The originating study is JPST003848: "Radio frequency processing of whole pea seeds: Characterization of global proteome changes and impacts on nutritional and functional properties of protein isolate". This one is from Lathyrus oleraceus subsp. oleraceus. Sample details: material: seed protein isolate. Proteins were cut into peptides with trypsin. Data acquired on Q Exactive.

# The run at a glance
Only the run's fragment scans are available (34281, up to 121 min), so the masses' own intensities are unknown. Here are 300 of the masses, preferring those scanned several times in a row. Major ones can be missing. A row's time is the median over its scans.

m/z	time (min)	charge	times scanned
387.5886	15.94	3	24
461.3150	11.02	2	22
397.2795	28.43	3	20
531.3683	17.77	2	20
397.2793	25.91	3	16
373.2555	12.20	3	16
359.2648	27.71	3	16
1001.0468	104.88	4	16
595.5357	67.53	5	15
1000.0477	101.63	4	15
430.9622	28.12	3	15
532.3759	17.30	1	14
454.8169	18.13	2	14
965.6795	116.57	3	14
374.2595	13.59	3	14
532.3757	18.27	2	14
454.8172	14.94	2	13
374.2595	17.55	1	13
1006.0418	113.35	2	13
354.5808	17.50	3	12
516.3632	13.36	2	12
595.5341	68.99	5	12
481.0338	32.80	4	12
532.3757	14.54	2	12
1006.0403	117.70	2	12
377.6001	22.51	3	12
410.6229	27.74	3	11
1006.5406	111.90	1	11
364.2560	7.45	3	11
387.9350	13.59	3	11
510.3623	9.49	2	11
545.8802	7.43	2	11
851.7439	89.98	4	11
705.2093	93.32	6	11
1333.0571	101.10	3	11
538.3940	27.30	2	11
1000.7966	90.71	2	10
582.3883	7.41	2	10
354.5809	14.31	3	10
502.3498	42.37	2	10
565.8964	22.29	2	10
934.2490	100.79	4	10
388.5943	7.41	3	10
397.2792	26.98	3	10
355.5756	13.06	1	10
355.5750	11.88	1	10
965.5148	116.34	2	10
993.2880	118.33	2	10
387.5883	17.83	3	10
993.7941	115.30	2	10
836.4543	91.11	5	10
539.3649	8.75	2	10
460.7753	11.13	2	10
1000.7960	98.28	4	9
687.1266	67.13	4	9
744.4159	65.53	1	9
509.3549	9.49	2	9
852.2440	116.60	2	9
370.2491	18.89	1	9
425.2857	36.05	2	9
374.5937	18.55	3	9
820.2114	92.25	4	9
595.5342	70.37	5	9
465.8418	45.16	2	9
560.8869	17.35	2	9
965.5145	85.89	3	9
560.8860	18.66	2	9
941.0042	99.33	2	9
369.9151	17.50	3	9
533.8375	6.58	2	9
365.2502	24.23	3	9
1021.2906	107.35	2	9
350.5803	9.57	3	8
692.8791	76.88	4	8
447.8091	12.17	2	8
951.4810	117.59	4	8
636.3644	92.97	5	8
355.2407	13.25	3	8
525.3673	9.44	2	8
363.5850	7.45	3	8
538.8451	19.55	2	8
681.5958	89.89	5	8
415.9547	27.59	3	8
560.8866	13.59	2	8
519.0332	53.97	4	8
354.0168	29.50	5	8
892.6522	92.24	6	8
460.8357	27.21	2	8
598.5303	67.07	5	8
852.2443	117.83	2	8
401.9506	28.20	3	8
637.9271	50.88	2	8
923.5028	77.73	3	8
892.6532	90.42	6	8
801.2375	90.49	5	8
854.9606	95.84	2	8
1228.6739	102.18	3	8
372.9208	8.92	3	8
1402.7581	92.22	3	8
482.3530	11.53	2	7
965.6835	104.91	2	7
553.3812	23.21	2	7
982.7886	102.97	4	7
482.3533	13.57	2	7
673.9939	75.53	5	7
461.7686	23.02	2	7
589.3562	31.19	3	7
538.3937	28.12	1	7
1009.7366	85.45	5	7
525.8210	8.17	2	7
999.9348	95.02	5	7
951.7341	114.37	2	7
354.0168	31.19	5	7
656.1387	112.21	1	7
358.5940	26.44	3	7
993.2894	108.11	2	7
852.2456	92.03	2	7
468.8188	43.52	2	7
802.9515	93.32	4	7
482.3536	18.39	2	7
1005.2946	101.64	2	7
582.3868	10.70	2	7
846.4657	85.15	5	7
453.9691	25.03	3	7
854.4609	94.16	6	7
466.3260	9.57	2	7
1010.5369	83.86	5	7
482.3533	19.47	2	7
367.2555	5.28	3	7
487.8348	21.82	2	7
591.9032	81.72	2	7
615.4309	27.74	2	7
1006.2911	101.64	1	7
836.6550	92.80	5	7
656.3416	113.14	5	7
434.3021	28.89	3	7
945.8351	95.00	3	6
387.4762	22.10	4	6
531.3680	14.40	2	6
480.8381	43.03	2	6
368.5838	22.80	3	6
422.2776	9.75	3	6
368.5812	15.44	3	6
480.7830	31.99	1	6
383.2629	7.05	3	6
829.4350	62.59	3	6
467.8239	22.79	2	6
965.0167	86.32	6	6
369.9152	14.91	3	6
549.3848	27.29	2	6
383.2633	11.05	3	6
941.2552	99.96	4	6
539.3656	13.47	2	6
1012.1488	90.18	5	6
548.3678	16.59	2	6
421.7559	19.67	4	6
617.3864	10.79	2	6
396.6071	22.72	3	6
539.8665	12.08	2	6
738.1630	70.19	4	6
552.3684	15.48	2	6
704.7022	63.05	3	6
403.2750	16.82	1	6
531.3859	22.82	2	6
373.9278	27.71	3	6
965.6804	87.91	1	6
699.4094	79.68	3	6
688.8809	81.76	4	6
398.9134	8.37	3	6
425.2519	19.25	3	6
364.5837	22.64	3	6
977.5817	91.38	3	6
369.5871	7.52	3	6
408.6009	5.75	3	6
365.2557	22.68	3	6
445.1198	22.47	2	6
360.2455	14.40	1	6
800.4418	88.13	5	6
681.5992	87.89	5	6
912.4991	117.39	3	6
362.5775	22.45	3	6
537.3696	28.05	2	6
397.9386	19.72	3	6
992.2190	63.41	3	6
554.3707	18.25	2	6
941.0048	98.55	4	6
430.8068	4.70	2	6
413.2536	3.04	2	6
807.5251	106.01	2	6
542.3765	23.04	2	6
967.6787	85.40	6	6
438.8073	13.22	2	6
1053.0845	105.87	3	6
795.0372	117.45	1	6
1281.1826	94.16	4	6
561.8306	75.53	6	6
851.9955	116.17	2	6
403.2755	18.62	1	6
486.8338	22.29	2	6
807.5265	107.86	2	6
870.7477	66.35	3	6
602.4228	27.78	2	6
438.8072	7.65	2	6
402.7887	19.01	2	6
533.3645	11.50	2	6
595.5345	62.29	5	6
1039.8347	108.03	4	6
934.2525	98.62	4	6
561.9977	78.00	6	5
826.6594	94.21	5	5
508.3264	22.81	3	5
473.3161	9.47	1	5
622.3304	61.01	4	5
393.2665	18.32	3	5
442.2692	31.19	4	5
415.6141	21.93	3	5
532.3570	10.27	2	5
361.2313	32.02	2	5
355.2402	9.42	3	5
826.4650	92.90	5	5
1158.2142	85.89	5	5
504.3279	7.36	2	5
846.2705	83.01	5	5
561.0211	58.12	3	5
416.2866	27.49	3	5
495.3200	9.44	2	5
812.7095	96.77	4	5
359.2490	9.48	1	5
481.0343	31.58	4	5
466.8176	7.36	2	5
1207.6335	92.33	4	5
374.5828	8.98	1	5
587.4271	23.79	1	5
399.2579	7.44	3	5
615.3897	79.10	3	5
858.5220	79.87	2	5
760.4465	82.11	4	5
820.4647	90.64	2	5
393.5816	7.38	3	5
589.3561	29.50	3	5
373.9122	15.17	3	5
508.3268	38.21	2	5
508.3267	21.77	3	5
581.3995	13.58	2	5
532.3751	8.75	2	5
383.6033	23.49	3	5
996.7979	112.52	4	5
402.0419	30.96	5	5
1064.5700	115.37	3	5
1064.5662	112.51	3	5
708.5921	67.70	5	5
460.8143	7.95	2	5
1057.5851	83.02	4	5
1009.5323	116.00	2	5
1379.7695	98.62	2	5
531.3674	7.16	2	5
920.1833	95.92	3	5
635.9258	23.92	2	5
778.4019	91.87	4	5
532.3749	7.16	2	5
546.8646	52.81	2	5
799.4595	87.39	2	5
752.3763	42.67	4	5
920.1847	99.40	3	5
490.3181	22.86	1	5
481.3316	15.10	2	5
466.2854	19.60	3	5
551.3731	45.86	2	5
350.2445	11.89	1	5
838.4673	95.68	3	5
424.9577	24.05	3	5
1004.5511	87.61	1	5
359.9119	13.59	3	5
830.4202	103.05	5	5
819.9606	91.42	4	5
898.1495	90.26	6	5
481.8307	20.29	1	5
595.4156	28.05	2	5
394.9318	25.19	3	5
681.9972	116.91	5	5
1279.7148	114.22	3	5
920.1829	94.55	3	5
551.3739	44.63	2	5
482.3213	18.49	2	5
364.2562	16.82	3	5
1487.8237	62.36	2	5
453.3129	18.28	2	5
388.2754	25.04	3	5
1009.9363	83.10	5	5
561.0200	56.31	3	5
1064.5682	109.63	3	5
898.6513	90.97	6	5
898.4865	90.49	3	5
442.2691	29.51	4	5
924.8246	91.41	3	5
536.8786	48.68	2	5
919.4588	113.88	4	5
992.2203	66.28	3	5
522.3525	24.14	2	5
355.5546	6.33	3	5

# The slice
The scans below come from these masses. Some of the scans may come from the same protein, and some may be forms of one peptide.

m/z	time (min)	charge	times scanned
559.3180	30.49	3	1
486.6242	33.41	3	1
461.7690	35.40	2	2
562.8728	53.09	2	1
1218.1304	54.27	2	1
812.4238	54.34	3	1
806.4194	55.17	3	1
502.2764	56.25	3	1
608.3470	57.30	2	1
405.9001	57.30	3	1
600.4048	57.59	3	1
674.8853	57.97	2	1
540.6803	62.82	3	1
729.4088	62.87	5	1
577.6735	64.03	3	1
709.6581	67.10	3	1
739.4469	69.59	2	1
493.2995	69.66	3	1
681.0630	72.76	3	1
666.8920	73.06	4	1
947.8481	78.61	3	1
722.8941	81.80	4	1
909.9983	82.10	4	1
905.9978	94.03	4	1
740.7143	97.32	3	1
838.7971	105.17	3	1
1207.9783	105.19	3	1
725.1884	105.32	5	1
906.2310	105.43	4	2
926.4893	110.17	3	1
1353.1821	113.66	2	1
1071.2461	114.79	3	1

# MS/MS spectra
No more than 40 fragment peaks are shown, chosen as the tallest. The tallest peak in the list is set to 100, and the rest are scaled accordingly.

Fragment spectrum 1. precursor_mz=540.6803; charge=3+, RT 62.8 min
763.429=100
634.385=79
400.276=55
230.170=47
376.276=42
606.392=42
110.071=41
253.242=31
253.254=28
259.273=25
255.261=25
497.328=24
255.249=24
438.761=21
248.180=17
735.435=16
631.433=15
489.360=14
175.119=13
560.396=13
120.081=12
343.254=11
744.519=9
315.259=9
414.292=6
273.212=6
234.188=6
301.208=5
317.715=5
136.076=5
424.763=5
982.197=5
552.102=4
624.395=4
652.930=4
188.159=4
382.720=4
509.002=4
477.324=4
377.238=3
Candidate sequences: {"[TMT6plex]-LGPHELLAALK[TMT6plex]": 0.99}
Peak labels:
376.276	y1
489.360	y2
560.396	y3
631.433	y4
744.519	y5
343.254	b1
400.276	b2
497.328	b3
634.385	b4
763.429	b5
438.761	b6(2+)
315.259	a1
606.392	a4
735.435	a5
110.071	immonium H
230.170	intact tag

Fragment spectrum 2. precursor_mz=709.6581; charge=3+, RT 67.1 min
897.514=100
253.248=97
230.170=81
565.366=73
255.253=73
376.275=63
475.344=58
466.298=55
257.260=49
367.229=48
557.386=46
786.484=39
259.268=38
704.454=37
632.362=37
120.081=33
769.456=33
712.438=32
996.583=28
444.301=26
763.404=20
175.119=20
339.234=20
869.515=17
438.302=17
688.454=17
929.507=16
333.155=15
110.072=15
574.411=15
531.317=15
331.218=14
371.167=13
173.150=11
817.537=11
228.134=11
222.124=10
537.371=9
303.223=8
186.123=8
Candidate sequences: {"[+229.1629]-MLGTMAGGAADC[+45.9877]QFWHR": 0.55}
Peak labels:
175.119	y1
531.317	b3
632.362	b4
763.404	b5
110.072	immonium H
120.081	immonium F
230.170	intact tag

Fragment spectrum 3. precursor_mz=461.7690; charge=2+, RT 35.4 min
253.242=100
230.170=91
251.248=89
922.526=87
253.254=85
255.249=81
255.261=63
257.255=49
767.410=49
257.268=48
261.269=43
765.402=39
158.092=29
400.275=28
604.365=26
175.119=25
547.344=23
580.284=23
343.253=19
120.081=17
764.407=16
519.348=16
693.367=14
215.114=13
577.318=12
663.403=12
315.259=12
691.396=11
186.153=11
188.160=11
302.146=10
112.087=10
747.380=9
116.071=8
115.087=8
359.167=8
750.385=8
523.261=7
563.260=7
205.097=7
Candidate sequences: {"[TMT6plex]-LGFGSGR": 0.99}
Peak labels:
175.119	y1
523.261	y5
580.284	y6
343.253	b1
400.275	b2
547.344	b3
604.365	b4
691.396	b5
158.092	y1-17
215.114	y2-17
302.146	y3-17
359.167	y4-17
563.260	y6-17
315.259	a1
519.348	a3
663.403	a5
922.526	p
112.087	immonium R-17
120.081	immonium F
230.170	intact tag

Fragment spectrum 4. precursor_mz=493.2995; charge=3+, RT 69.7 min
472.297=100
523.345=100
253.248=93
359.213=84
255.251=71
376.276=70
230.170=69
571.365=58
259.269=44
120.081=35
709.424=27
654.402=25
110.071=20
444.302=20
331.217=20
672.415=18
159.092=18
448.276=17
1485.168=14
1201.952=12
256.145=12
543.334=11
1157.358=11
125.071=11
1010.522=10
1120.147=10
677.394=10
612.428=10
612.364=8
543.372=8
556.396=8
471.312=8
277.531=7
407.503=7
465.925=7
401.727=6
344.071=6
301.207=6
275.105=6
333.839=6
Candidate sequences: {"[TMT6plex]-ELVTPWFK[TMT6plex]": 0.99}
Peak labels:
376.276	y1
523.345	y2
709.424	y3
359.213	b1
472.297	b2
571.365	b3
672.415	b4
654.402	b4-18
331.217	a1
444.302	a2
543.372	a3
120.081	immonium F
159.092	immonium W
230.170	intact tag

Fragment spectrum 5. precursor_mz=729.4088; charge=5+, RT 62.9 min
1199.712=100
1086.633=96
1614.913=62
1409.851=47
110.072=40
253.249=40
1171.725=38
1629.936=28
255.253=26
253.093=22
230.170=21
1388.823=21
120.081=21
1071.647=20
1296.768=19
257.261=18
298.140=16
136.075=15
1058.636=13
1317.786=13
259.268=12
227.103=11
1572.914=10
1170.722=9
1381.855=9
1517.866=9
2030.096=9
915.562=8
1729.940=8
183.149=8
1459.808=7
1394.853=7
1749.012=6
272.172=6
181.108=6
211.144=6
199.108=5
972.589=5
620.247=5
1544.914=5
Candidate sequences: {"[TMT6plex]-AK[TMT6plex]QEGNLPLYGFHDPEAFVNSIQK[TMT6plex]PR": 0.99}
Peak labels:
272.172	y2
1071.647	y7
1170.722	y8
1317.786	y9
1388.823	y10
1517.866	y11
1614.913	y12
1729.940	y13
915.562	b4
972.589	b5
1086.633	b6
1199.712	b7
1296.768	b8
1409.851	b9
1572.914	b10
1629.936	b11
1058.636	a6
1171.725	a7
1381.855	a9
1544.914	a10
183.149	int LP-28
199.108	int PE-28
211.144	int LP
227.103	int PE
253.093	int HD
298.140	int PEA
110.072	immonium H
120.081	immonium F
136.075	immonium Y
230.170	intact tag

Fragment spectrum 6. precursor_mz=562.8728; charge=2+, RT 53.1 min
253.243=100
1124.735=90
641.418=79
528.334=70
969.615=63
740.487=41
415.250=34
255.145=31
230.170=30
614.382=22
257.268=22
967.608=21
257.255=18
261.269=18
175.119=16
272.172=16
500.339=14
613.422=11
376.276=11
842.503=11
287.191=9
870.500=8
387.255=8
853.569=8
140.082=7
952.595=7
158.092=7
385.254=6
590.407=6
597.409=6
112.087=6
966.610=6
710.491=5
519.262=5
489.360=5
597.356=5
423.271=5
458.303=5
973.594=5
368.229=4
Candidate sequences: {"[TMT6plex]-GQLIVLPR": 0.99}
Peak labels:
175.119	y1
272.172	y2
385.254	y3
597.409	y5
710.491	y6
287.191	b1
415.250	b2
528.334	b3
641.418	b4
740.487	b5
853.569	b6
158.092	y1-17
255.145	y2-17
368.229	y3-17
387.255	a2
500.339	a3
613.422	a4
1124.735	p
112.087	immonium R-17
230.170	intact tag

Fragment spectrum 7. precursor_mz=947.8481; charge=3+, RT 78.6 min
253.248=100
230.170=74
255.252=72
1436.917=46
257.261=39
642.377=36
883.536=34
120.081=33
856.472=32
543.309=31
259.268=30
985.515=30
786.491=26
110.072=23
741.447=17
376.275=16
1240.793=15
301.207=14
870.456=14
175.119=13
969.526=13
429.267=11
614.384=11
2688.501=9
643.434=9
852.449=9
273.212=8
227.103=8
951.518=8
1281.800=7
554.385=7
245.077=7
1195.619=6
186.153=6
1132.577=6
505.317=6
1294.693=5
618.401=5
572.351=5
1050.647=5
Candidate sequences: {"[TMT6plex]-FTFASSVPEVHFSQYVPALEK[TMT6plex]": 0.90}
Peak labels:
376.275	y1
505.317	y2
618.401	y3
786.491	y5
870.456	b6
969.526	b7
1195.619	b9
1294.693	b10
852.449	b6-18
951.518	b7-18
110.072	immonium H
120.081	immonium F
230.170	intact tag
Probably mixed in: [TMT6plex]-AQNVVDEFFQPVK[TMT6plex]PTLGQIVR, charge 3, m/z 948.56; its peaks: y1 175.119, b2 429.267, b3 543.309, y5 572.351, b4 642.377, b5 741.447, b6 856.472, y8 883.536, b7 985.515, b8 1132.577, y9 1240.793, y11 1436.917

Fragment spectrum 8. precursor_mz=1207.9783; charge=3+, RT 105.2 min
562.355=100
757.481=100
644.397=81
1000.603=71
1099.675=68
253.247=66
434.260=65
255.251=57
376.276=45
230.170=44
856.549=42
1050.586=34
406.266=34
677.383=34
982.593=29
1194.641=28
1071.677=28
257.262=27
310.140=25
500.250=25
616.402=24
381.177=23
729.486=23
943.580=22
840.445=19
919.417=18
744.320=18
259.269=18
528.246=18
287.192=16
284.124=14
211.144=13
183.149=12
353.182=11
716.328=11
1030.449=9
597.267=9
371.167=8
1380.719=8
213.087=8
Candidate sequences: {"[TMT6plex]-GFPLLVSGVPPDAFSETGQLWGSPLYDWK[TMT6plex]": 0.99}
Peak labels:
376.276	y1
562.355	y2
677.383	y3
840.445	y4
1050.586	y6
1194.641	y8
1380.719	y9
287.192	b1
434.260	b2
644.397	b4
757.481	b5
856.549	b6
943.580	b7
1000.603	b8
1099.675	b9
982.593	b8-18
406.266	a2
616.402	a4
729.486	a5
1071.677	a9
183.149	int PL-28
211.144	int PL
213.087	int PD
284.124	int PDA
310.140	int PPD
381.177	int PPDA
528.246	int PPDAF
230.170	intact tag

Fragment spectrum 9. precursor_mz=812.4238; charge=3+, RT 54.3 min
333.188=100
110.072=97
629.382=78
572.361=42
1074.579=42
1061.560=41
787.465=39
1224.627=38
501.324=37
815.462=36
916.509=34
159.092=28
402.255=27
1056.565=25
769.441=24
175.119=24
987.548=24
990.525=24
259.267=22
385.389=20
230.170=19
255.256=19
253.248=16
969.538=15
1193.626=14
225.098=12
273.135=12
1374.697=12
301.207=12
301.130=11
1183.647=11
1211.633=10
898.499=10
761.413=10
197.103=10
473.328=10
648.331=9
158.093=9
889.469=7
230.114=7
Candidate sequences: {"[TMT6plex]-ATVAGWTASHYATQLTVDGTR": 0.99}
Peak labels:
175.119	y1
333.188	y3
648.331	y6
761.413	y7
889.469	y8
990.525	y9
1061.560	y10
1224.627	y11
301.207	b1
402.255	b2
501.324	b3
572.361	b4
629.382	b5
815.462	b6
916.509	b7
987.548	b8
1074.579	b9
1211.633	b10
1374.697	b11
158.093	y1-17
898.499	b7-18
969.538	b8-18
1056.565	b9-18
1193.626	b10-18
473.328	a3
787.465	a6
1183.647	a10
197.103	int SH-28
225.098	int SH
230.114	int TQ
273.135	int HY-28
301.130	int HY
110.072	immonium H
159.092	immonium W
230.170	intact tag

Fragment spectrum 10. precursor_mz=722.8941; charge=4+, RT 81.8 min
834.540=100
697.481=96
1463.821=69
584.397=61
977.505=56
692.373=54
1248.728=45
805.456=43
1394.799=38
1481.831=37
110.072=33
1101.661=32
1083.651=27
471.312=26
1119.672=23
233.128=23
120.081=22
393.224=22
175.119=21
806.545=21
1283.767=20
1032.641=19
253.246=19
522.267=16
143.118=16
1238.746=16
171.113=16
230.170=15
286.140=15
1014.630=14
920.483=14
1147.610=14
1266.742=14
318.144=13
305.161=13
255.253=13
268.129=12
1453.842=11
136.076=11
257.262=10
Candidate sequences: {"[TMT6plex]-AGILLHPTSFQSPYGIGDLGIEAFR": 0.99}
Peak labels:
175.119	y1
393.224	y3
522.267	y4
692.373	y6
805.456	y7
920.483	y8
977.505	y9
1147.610	y11
471.312	b3
584.397	b4
697.481	b5
834.540	b6
1032.641	b8
1119.672	b9
1266.742	b10
1394.799	b11
1481.831	b12
305.161	y2-17
1014.630	b8-18
1101.661	b9-18
1248.728	b10-18
1463.821	b12-18
806.545	a6
1238.746	a10
1453.842	a12
143.118	int GI-28
171.113	int GI
268.129	int PTS-18
286.140	int PTS
318.144	int PYG
110.072	immonium H
120.081	immonium F
136.076	immonium Y
230.170	intact tag

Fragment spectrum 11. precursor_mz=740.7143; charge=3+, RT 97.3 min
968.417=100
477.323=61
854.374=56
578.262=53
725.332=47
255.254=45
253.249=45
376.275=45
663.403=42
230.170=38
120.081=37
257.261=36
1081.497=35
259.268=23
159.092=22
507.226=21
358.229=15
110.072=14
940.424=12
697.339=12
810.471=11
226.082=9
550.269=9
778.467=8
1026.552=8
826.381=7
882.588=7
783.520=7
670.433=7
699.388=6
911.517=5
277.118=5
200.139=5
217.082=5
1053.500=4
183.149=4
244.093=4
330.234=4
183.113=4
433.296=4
Candidate sequences: {"[+229.1629]-QC[+45.9877]AFENLLDTFWTK[+229.1629]": 0.90}
Peak labels:
376.275	y1
477.323	y2
663.403	y3
810.471	y4
911.517	y5
1026.552	y6
358.229	b1
507.226	b2
578.262	b3
725.332	b4
854.374	b5
968.417	b6
1081.497	b7
330.234	a1
550.269	a3
697.339	a4
826.381	a5
940.424	a6
1053.500	a7
217.082	int DT
226.082	int EN-18
244.093	int EN
277.118	int FE
120.081	immonium F
159.092	immonium W
230.170	intact tag

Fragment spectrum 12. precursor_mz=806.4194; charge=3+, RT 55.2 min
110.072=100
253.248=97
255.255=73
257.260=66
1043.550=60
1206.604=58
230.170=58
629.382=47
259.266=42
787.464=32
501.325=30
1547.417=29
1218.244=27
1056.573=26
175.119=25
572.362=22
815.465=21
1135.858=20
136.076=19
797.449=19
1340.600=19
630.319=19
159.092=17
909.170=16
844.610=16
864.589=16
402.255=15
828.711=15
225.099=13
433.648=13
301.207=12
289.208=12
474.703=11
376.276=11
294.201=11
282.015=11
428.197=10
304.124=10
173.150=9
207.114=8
Candidate sequences: {"[TMT6plex]-ATVAGWTASHYATQLTVD[Dehydrated]GTR": 0.30, "[TMT6plex]-ATVAGWTASHYATQLT[Dehydrated]VDGTR": 0.30, "[TMT6plex]-ATVAGWTASHYATQLTVDGT[Dehydrated]R": 0.25}
Too few site-determining ions to place the modification firmly.
Peak labels, assuming the first:
175.119	y1
630.319	y6
1043.550	y10
1206.604	y11
301.207	b1
402.255	b2
501.325	b3
572.362	b4
629.382	b5
815.465	b6
797.449	b6-18
1056.573	b9-18
787.464	a6
225.099	int SH
110.072	immonium H
136.076	immonium Y
159.092	immonium W
230.170	intact tag

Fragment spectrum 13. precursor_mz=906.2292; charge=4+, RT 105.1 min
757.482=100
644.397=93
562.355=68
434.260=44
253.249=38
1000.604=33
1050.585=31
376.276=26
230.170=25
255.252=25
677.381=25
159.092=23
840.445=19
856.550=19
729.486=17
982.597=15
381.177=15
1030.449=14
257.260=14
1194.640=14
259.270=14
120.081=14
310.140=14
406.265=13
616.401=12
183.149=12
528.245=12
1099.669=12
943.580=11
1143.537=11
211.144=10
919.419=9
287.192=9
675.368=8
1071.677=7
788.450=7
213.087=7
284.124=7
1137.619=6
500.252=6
The same neutral mass as scan 8, at another charge and at about the same time. Shared peaks include scan 8's b8, b9, y1, y2, y3, y4, y6 and y8.
Candidate sequences: {"[TMT6plex]-GFPLLVSGVPPDAFSETGQLWGSPLYDWK[TMT6plex]": 0.99}
Peak labels:
376.276	y1
562.355	y2
677.381	y3
840.445	y4
1050.585	y6
1137.619	y7
1194.640	y8
287.192	b1
434.260	b2
644.397	b4
757.482	b5
856.550	b6
943.580	b7
1000.604	b8
1099.669	b9
982.597	b8-18
406.265	a2
616.401	a4
729.486	a5
1071.677	a9
183.149	int PL-28
211.144	int PL
213.087	int PD
284.124	int PDA
310.140	int PPD
381.177	int PPDA
528.245	int PPDAF
120.081	immonium F
159.092	immonium W
230.170	intact tag

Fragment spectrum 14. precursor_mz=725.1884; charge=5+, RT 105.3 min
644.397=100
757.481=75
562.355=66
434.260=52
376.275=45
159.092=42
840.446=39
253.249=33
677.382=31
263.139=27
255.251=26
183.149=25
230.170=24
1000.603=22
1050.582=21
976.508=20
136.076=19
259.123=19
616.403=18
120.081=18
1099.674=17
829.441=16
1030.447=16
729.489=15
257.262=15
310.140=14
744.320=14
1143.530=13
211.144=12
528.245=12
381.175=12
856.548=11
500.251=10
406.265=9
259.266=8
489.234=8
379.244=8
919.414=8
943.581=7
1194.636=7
The same neutral mass as scan 8, in a different charge state and at about the same time. Shared peaks include that scan's b8, b9, y1, y2, y3, y4, y6 and y8.
Candidate sequences: {"[TMT6plex]-GFPLLVSGVPPDAFSETGQLWGSPLYDWK[TMT6plex]": 0.90}
Peak labels:
376.275	y1
562.355	y2
677.382	y3
840.446	y4
1050.582	y6
1194.636	y8
434.260	b2
644.397	b4
757.481	b5
856.548	b6
943.581	b7
1000.603	b8
1099.674	b9
406.265	a2
616.403	a4
729.489	a5
183.149	int PL-28
211.144	int PL
310.140	int PPD
381.175	int PPDA
489.234	int PLYD
528.245	int PPDAF
120.081	immonium F
136.076	immonium Y
159.092	immonium W
230.170	intact tag

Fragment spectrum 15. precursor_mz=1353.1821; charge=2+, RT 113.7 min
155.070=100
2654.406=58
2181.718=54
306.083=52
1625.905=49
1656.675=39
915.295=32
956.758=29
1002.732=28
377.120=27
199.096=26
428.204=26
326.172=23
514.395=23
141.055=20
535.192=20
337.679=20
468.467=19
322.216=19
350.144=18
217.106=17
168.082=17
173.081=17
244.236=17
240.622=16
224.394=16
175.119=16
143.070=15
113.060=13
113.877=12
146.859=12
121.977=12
Candidate sequences: no confident match

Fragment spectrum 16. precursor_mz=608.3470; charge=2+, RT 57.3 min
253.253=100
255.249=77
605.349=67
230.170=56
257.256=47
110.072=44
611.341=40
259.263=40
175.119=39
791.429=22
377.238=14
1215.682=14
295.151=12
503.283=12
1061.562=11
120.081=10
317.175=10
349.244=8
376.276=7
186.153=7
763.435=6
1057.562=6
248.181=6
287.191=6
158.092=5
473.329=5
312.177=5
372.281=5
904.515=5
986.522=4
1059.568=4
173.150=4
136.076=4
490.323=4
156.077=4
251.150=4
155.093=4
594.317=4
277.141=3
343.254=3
Candidate sequences: {"[TMT6plex]-FIDWLHR": 0.99}
Peak labels:
175.119	y1
312.177	y2
611.341	y4
377.238	b1
490.323	b2
605.349	b3
791.429	b4
904.515	b5
158.092	y1-17
295.151	y2-17
594.317	y4-17
349.244	a1
763.435	a4
1215.682	p
110.072	immonium H
120.081	immonium F
230.170	intact tag

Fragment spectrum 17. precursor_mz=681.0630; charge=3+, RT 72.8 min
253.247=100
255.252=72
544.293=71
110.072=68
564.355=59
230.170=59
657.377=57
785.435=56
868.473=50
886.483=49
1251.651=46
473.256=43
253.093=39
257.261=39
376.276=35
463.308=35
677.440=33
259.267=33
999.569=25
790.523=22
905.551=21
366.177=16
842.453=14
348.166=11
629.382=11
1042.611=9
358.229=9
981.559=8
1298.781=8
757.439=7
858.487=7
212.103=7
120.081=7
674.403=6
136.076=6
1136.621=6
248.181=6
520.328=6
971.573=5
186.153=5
Candidate sequences: {"[TMT6plex]-QDALQTLHDLITSK[TMT6plex]": 0.99}
Peak labels:
376.276	y1
463.308	y2
564.355	y3
677.440	y4
790.523	y5
905.551	y6
1042.611	y7
358.229	b1
473.256	b2
544.293	b3
657.377	b4
785.435	b5
886.483	b6
999.569	b7
1136.621	b8
1251.651	b9
868.473	b6-18
981.559	b7-18
629.382	a4
757.439	a5
858.487	a6
971.573	a7
253.093	int HD
366.177	int LHD
110.072	immonium H
230.170	intact tag

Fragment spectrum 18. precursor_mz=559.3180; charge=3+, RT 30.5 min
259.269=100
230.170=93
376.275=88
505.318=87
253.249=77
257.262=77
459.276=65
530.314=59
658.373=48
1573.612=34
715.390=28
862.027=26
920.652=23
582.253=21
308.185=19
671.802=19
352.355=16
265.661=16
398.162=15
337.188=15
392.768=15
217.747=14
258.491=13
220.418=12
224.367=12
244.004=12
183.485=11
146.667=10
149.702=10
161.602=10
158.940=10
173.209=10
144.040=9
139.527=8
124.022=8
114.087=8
Candidate sequences: {"[TMT6plex]-TQAQGTNLQEK[TMT6plex]": 0.99}
Peak labels:
376.275	y1
505.318	y2
459.276	b2
530.314	b3
658.373	b4
715.390	b5
308.185	y3-18(2+)
230.170	intact tag

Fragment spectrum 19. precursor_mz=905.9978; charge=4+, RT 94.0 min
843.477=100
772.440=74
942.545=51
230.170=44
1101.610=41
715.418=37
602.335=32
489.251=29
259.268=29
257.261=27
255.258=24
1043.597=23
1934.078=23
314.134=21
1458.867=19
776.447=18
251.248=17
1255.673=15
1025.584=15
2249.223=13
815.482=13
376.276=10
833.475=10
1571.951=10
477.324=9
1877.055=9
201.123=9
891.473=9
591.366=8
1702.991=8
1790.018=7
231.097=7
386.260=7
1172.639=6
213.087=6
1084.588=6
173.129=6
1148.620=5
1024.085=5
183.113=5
Candidate sequences: {"[TMT6plex]-GSDILGAVTETVSDIGSSMIK[TMT6plex]PIDNANTK[TMT6plex]": 0.99}
Peak labels:
376.276	y1
477.324	y2
591.366	y3
776.447	y5
891.473	y6
1101.610	y8
1458.867	y9
1571.951	y10
1702.991	y11
1790.018	y12
1877.055	y13
1934.078	y14
1024.085	y15(2+)
2249.223	y17
489.251	b3
602.335	b4
715.418	b5
772.440	b6
843.477	b7
942.545	b8
1043.597	b9
1172.639	b10
1084.588	y8-17
1025.584	b9-18
1255.673	b11-18
815.482	a7
173.129	int VT-28
183.113	int VT-18
201.123	int VT
213.087	int TE-18
231.097	int TE
230.170	intact tag

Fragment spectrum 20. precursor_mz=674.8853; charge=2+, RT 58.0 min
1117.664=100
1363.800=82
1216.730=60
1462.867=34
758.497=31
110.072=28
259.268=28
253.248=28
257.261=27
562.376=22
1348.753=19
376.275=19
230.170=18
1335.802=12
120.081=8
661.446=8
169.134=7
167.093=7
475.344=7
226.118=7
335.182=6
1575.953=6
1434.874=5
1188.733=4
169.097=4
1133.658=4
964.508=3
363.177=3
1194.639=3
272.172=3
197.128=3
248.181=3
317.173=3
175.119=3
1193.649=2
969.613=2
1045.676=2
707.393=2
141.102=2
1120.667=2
Candidate sequences: {"[TMT6plex]-SLNYWAIPR": 0.65}
Peak labels:
175.119	y1
272.172	y2
707.393	b4
964.508	b6
1348.753	p
230.170	intact tag

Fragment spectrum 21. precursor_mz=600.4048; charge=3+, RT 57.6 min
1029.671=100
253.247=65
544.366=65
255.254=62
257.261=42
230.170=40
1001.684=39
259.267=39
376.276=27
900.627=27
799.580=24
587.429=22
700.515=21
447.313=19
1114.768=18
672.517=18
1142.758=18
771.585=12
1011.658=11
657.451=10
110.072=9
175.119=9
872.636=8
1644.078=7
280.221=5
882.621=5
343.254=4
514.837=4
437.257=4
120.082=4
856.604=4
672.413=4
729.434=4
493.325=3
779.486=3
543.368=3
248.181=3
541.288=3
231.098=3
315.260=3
Candidate sequences: {"[TMT6plex]-K[TMT6plex]IVTEILPAK[TMT6plex]": 0.99}
Peak labels:
376.276	y1
447.313	y2
544.366	y3
657.451	y4
587.429	b1
700.515	b2
799.580	b3
900.627	b4
1029.671	b5
1142.758	b6
882.621	b4-18
1011.658	b5-18
672.517	a2
771.585	a3
872.636	a4
231.098	int TE
230.170	intact tag

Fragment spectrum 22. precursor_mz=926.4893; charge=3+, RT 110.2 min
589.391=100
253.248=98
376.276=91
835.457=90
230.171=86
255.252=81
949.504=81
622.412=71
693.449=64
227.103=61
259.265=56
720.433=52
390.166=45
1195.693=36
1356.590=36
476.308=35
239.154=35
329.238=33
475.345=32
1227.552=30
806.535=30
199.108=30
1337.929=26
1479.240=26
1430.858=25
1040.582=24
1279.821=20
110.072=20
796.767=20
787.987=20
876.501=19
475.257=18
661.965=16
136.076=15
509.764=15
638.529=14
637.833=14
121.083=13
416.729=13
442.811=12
Candidate sequences: {"[+229.1629]-VFIMDNC[+45.9877]EELIPEYLAFVK[+229.1629]": 0.90}
Peak labels:
376.276	y1
475.345	y2
622.412	y3
693.449	y4
806.535	y5
1195.693	y8
329.238	b1
476.308	b2
589.391	b3
720.433	b4
835.457	b5
949.504	b6
1227.552	b8
1356.590	b9
199.108	int PE-28
227.103	int PE
390.166	int PEY
136.076	immonium Y
230.171	intact tag

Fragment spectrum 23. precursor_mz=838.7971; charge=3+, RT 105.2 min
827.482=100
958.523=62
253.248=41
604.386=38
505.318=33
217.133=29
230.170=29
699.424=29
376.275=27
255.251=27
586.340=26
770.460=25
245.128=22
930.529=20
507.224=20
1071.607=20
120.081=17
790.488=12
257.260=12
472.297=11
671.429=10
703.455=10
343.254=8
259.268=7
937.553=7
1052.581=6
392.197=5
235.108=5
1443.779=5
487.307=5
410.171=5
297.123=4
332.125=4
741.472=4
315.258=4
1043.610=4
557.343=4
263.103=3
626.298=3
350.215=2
Candidate sequences: {"[TMT6plex]-IENLAGMIPFFDFSVVEK[TMT6plex]": 0.99}
Peak labels:
376.275	y1
505.318	y2
604.386	y3
703.455	y4
790.488	y5
937.553	y6
1052.581	y7
1443.779	y10
343.254	b1
472.297	b2
586.340	b3
699.424	b4
770.460	b5
827.482	b6
958.523	b7
1071.607	b8
487.307	y2-18
315.258	a1
671.429	a4
930.529	a7
1043.610	a8
217.133	int PF-28
235.108	int FS
245.128	int PF
263.103	int FD
392.197	int PFF
410.171	int FFD
507.224	int PFFD
120.081	immonium F
230.170	intact tag

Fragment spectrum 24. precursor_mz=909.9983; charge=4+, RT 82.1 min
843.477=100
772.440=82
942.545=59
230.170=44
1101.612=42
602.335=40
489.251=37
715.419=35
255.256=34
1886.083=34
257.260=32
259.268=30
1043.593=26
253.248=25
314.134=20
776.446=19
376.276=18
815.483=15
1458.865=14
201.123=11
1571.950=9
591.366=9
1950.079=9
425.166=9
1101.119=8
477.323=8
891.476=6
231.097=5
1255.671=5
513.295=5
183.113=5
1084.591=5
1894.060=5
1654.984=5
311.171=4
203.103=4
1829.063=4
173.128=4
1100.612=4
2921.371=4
Relative to scan 19, this peptide measures about 16.00 Da heavier. Recurring here: scan 19's y1, y2, y3, y5, y6, y8, y9 and y10. Moved by the same mass: that scan's y14 to 1950.079.
Candidate sequences: {"[TMT6plex]-GSDILGAVTETVSDIGSSM[Oxidation]IK[TMT6plex]PIDNANTK[TMT6plex]": 0.99}
Peak labels:
376.276	y1
477.323	y2
591.366	y3
776.446	y5
891.476	y6
1101.612	y8
1458.865	y9
1571.950	y10
1950.079	y14
489.251	b3
602.335	b4
715.419	b5
772.440	b6
843.477	b7
942.545	b8
1043.593	b9
1084.591	y8-17
1654.984	y11-64
1829.063	y13-64
1886.083	y14-64
1255.671	b11-18
815.483	a7
173.128	int VT-28
183.113	int VT-18
201.123	int VT
203.103	int TE-28
231.097	int TE
230.170	intact tag

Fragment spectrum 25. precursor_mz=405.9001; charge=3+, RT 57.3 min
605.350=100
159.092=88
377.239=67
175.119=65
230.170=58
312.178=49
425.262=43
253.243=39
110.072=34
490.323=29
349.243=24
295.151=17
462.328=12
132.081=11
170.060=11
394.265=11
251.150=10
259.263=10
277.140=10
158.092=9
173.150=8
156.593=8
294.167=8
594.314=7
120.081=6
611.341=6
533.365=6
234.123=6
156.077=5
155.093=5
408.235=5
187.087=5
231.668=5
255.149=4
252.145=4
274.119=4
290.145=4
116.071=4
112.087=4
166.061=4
The same neutral mass as scan 16, in a different charge state and at about the same time. Shared peaks include scan 16's b1, b2, b3, y1, y2 and y4.
Candidate sequences: {"[TMT6plex]-FIDWLHR": 0.99}
Peak labels:
175.119	y1
312.178	y2
156.593	y2(2+)
425.262	y3
611.341	y4
377.239	b1
490.323	b2
605.350	b3
158.092	y1-17
294.167	y2-18
295.151	y2-17
408.235	y3-17
594.314	y4-17
349.243	a1
462.328	a2
251.150	int LH
110.072	immonium H
112.087	immonium R-17
120.081	immonium F
159.092	immonium W
230.170	intact tag

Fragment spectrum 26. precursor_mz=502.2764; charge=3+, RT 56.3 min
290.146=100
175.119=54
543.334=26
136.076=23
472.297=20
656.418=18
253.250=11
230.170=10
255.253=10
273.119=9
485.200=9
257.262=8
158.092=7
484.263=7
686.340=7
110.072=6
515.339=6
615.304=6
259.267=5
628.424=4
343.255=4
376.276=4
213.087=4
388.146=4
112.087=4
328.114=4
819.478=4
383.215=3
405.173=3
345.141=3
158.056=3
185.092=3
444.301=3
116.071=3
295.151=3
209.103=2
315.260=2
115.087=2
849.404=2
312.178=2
Candidate sequences: {"[TMT6plex]-LEALYAMTAHR": 0.99}
Peak labels:
175.119	y1
312.178	y2
383.215	y3
484.263	y4
615.304	y5
686.340	y6
849.404	y7
343.255	b1
472.297	b2
543.334	b3
656.418	b4
819.478	b5
158.092	y1-17
295.151	y2-17
315.260	a1
444.301	a2
515.339	a3
628.424	a4
209.103	int AH
110.072	immonium H
112.087	immonium R-17
136.076	immonium Y
230.170	intact tag

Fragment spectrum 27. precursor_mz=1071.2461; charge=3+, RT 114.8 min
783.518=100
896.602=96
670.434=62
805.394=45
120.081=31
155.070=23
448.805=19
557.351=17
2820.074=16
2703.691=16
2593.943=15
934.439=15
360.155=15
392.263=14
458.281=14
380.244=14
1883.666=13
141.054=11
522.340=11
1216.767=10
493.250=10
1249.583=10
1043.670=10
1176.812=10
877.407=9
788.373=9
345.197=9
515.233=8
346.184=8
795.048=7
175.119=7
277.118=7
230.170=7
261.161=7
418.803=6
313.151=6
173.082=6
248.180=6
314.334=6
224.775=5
Candidate sequences: {"[TMT6plex]-DLVLLLFETALLTSGFSLDEPNTFGNR": 0.99}
Peak labels:
175.119	y1
346.184	y3
493.250	y4
805.394	y7
934.439	y8
1249.583	y11
345.197	b1
458.281	b2
557.351	b3
670.434	b4
783.518	b5
896.602	b6
1043.670	b7
788.373	y7-17
261.161	int LF
277.118	int FE
313.151	int PNT
120.081	immonium F
230.170	intact tag

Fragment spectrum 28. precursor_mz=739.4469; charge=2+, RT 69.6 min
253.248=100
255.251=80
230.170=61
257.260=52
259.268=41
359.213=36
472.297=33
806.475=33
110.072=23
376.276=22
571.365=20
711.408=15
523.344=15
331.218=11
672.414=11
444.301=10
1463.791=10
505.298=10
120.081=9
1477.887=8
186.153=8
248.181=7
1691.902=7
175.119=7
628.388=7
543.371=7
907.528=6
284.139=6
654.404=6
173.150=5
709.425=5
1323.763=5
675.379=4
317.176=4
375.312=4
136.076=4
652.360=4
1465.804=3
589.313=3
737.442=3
Same neutral mass as scan 4, in a different charge state and at about the same time. The peaks in common include scan 4's b1, b2, b3, b4, y1, y2 and y3.
Candidate sequences: {"[TMT6plex]-ELVTPWFK[TMT6plex]": 0.99}
Peak labels:
376.276	y1
523.344	y2
709.425	y3
806.475	y4
907.528	y5
359.213	b1
472.297	b2
571.365	b3
672.414	b4
654.404	b4-18
331.218	a1
444.301	a2
543.371	a3
1477.887	p
120.081	immonium F
230.170	intact tag

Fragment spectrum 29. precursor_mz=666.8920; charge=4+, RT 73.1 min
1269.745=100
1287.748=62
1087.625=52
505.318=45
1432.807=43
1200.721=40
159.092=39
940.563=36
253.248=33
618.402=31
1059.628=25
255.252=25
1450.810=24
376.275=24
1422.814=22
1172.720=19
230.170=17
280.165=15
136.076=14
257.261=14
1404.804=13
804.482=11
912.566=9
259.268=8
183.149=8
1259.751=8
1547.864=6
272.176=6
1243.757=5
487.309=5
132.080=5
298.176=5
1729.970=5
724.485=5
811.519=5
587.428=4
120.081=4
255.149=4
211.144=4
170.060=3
Candidate sequences: {"[TMT6plex]-K[TMT6plex]HSEFISYPISLWIEK[TMT6plex]": 0.99}
Peak labels:
376.275	y1
505.318	y2
618.402	y3
804.482	y4
587.428	b1
724.485	b2
811.519	b3
940.563	b4
1087.625	b5
1200.721	b6
1287.748	b7
1450.810	b8
1547.864	b9
487.309	y2-18
1269.745	b7-18
1432.807	b8-18
1729.970	b11-18
912.566	a4
1059.628	a5
1172.720	a6
1259.751	a7
1422.814	a8
183.149	int PI-28
211.144	int PI
280.165	int PIS-18
298.176	int PIS
120.081	immonium F
136.076	immonium Y
159.092	immonium W
230.170	intact tag

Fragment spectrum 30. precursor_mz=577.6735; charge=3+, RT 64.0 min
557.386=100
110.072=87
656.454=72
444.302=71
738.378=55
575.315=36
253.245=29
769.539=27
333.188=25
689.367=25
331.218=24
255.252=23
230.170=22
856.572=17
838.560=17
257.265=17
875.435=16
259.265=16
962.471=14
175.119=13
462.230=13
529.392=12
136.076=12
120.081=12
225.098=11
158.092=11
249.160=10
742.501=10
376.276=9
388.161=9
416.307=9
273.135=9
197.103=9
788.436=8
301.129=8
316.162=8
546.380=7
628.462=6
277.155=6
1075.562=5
Candidate sequences: {"[TMT6plex]-TLIVLSHYLETGR": 0.99}
Peak labels:
175.119	y1
333.188	y3
462.230	y4
575.315	y5
738.378	y6
875.435	y7
962.471	y8
1075.562	y9
331.218	b1
444.302	b2
557.386	b3
656.454	b4
769.539	b5
856.572	b6
158.092	y1-17
316.162	y3-17
838.560	b6-18
416.307	a2
529.392	a3
628.462	a4
197.103	int SH-28
225.098	int SH
249.160	int YL-28
273.135	int HY-28
277.155	int YL
301.129	int HY
388.161	int SHY
110.072	immonium H
136.076	immonium Y
230.170	intact tag

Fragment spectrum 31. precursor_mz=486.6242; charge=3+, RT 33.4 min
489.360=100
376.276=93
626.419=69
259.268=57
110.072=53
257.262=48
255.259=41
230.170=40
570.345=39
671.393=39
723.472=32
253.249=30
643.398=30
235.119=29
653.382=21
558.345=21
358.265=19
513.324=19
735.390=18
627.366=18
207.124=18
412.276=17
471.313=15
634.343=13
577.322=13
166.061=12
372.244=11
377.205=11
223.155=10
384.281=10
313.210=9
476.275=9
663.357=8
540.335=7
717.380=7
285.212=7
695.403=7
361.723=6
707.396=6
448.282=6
Candidate sequences: {"[TMT6plex]-M[Oxidation]VTGTPHIK[TMT6plex]": 0.99}
Peak labels:
376.276	y1
489.360	y2
626.419	y3
723.472	y4
377.205	b1
476.275	b2
577.322	b3
634.343	b4
735.390	b5
358.265	y1-18
412.276	b2-64
513.324	b3-64
570.345	b4-64
671.393	b5-64
717.380	b5-18
448.282	a2
707.396	a5
207.124	int PH-28
235.119	int PH
110.072	immonium H
230.170	intact tag
Probably mixed in: [TMT6plex]-AAVSHVNQVFR, charge 3, m/z 486.28; its peaks: b2 372.244, b3 471.313, b4 558.345, y5 663.357, b5 695.403

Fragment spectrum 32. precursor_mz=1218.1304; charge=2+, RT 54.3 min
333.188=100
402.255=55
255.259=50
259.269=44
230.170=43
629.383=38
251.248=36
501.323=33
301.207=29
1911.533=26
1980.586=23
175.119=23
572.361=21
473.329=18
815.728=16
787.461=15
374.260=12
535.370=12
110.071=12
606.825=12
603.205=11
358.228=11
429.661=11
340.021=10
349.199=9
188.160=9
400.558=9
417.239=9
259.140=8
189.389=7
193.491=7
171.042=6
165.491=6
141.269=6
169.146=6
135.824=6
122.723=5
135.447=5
Same neutral mass as scan 9, in a different charge state and at about the same time. The peaks in common include that scan's b1, b2, b3, b4, b5, y1 and y3.
Candidate sequences: {"[TMT6plex]-ATVAGWTASHYATQLTVDGTR": 0.90}
Peak labels:
175.119	y1
333.188	y3
301.207	b1
402.255	b2
501.323	b3
572.361	b4
629.383	b5
259.140	y2-17
374.260	a2
473.329	a3
110.071	immonium H
230.170	intact tag

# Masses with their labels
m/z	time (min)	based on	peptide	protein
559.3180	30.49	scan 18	[TMT6plex]-TQAQGTNLQEK[TMT6plex]	SBP65
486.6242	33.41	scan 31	[TMT6plex]-M[Oxidation]VTGTPHIK[TMT6plex]	SBP65
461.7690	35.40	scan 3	[TMT6plex]-LGFGSGR	peptide-methionine (S)-S-oxide reductase (A0A9D4Y6R3)
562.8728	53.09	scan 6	[TMT6plex]-GQLIVLPR	Eukaryotic translation initiation factor 3 subunit K (A0A9D4XAY7)
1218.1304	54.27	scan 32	[TMT6plex]-ATVAGWTASHYATQLTVDGTR	SBP65
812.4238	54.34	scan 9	[TMT6plex]-ATVAGWTASHYATQLTVDGTR	SBP65
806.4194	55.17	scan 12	[TMT6plex]-ATVAGWTASHYATQLTVD[Dehydrated]GTR (site uncertain)	SBP65
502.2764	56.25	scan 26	[TMT6plex]-LEALYAMTAHR	Eukaryotic translation initiation factor 3 subunit A (A0A9D4XU20)
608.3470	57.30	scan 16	[TMT6plex]-FIDWLHR	4-alpha-glucanotransferase (A0A9D5ABI3)
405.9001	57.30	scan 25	[TMT6plex]-FIDWLHR	4-alpha-glucanotransferase (A0A9D5ABI3)
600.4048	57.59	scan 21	[TMT6plex]-K[TMT6plex]IVTEILPAK[TMT6plex]	peptide-methionine (S)-S-oxide reductase (A0A9D4Y6R3)
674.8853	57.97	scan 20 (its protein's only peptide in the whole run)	[TMT6plex]-SLNYWAIPR (uncertain)	Activator of Hsp90 ATPase AHSA1-like N-terminal domain-containing protein (A0A9D4YMD1), if the peptide is right (rests on one peptide)
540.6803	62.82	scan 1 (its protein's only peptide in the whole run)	[TMT6plex]-LGPHELLAALK[TMT6plex]	MitHPPK/DHPS (rests on one peptide)
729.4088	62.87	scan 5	[TMT6plex]-AK[TMT6plex]QEGNLPLYGFHDPEAFVNSIQK[TMT6plex]PR	6-phosphogluconate dehydrogenase, decarboxylating (A0A9D4Y793)
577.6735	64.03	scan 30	[TMT6plex]-TLIVLSHYLETGR	Eukaryotic translation initiation factor 3 subunit K (A0A9D4XAY7)
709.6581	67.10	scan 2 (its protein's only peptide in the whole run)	[+229.1629]-MLGTMAGGAADC[+45.9877]QFWHR (uncertain)	Proteasome subunit beta (A0A9D5AE16), if the peptide is right (rests on one peptide)
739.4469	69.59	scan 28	[TMT6plex]-ELVTPWFK[TMT6plex]	Eukaryotic translation initiation factor 3 subunit A (A0A9D4XU20)
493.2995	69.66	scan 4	[TMT6plex]-ELVTPWFK[TMT6plex]	Eukaryotic translation initiation factor 3 subunit A (A0A9D4XU20)
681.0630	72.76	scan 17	[TMT6plex]-QDALQTLHDLITSK[TMT6plex]	Eukaryotic translation initiation factor 3 subunit A (A0A9D4XU20)
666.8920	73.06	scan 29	[TMT6plex]-K[TMT6plex]HSEFISYPISLWIEK[TMT6plex]	Histidine kinase/HSP90-like ATPase domain-containing protein (A0A9D5AIS4)
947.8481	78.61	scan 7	[TMT6plex]-FTFASSVPEVHFSQYVPALEK[TMT6plex]	Eukaryotic translation initiation factor 3 subunit A (A0A9D4XU20)
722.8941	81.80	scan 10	[TMT6plex]-AGILLHPTSFQSPYGIGDLGIEAFR	4-alpha-glucanotransferase (A0A9D5ABI3)
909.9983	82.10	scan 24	[TMT6plex]-GSDILGAVTETVSDIGSSM[Oxidation]IK[TMT6plex]PIDNANTK[TMT6plex]	SBP65
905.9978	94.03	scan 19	[TMT6plex]-GSDILGAVTETVSDIGSSMIK[TMT6plex]PIDNANTK[TMT6plex]	SBP65
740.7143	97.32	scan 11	[+229.1629]-QC[+45.9877]AFENLLDTFWTK[+229.1629]	peptide-methionine (S)-S-oxide reductase (A0A9D4Y6R3)
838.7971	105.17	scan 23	[TMT6plex]-IENLAGMIPFFDFSVVEK[TMT6plex]	Eukaryotic translation initiation factor 3 subunit A (A0A9D4XU20)
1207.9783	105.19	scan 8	[TMT6plex]-GFPLLVSGVPPDAFSETGQLWGSPLYDWK[TMT6plex]	4-alpha-glucanotransferase (A0A9D5ABI3)
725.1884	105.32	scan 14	[TMT6plex]-GFPLLVSGVPPDAFSETGQLWGSPLYDWK[TMT6plex]	4-alpha-glucanotransferase (A0A9D5ABI3)
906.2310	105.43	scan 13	[TMT6plex]-GFPLLVSGVPPDAFSETGQLWGSPLYDWK[TMT6plex]	4-alpha-glucanotransferase (A0A9D5ABI3)
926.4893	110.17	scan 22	[+229.1629]-VFIMDNC[+45.9877]EELIPEYLAFVK[+229.1629]	Histidine kinase/HSP90-like ATPase domain-containing protein (A0A9D5AIS4)
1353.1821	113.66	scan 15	unlabelled	-
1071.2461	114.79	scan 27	[TMT6plex]-DLVLLLFETALLTSGFSLDEPNTFGNR	Histidine kinase/HSP90-like ATPase domain-containing protein (A0A9D5AIS4)

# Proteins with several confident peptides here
- Scans 3, 11 and 21: 3 peptides of peptide-methionine (S)-S-oxide reductase (KIW84_020300, A0A9D4Y6R3). These scans cover residues 71-77, 161-174 and 220-229 of its 266 residues.
- Scans 4, 7, 17, 23, 26 and 28: 5 peptides of Eukaryotic translation initiation factor 3 subunit A (KIW84_031807, A0A9D4XU20). These scans cover residues 24-37, 145-152, 171-181, 428-448 and 467-484 of its 956 residues.
- Scans 6 and 30: 2 peptides of Eukaryotic translation initiation factor 3 subunit K (KIW84_040699, A0A9D4XAY7). These scans cover residues 108-120 and 198-205 of its 234 residues.
- Scans 8, 10, 13, 14, 16 and 25: 3 peptides of 4-alpha-glucanotransferase (KIW84_052095, A0A9D5ABI3). These scans cover residues 76-107 and 314-342 of its 572 residues.
- Scans 9, 12, 18, 19, 24, 31 and 32: 4 peptides of Seed biotin-containing protein SBP65 (SBP65, Q41060). These scans cover residues 128-136, 327-347, 432-442 and 447-475 of its 551 residues.
- Scans 22, 27 and 29: 3 peptides of Histidine kinase/HSP90-like ATPase domain-containing protein (KIW84_054678, A0A9D5AIS4). These scans cover residues 197-212, 339-357 and 632-658 of its 699 residues.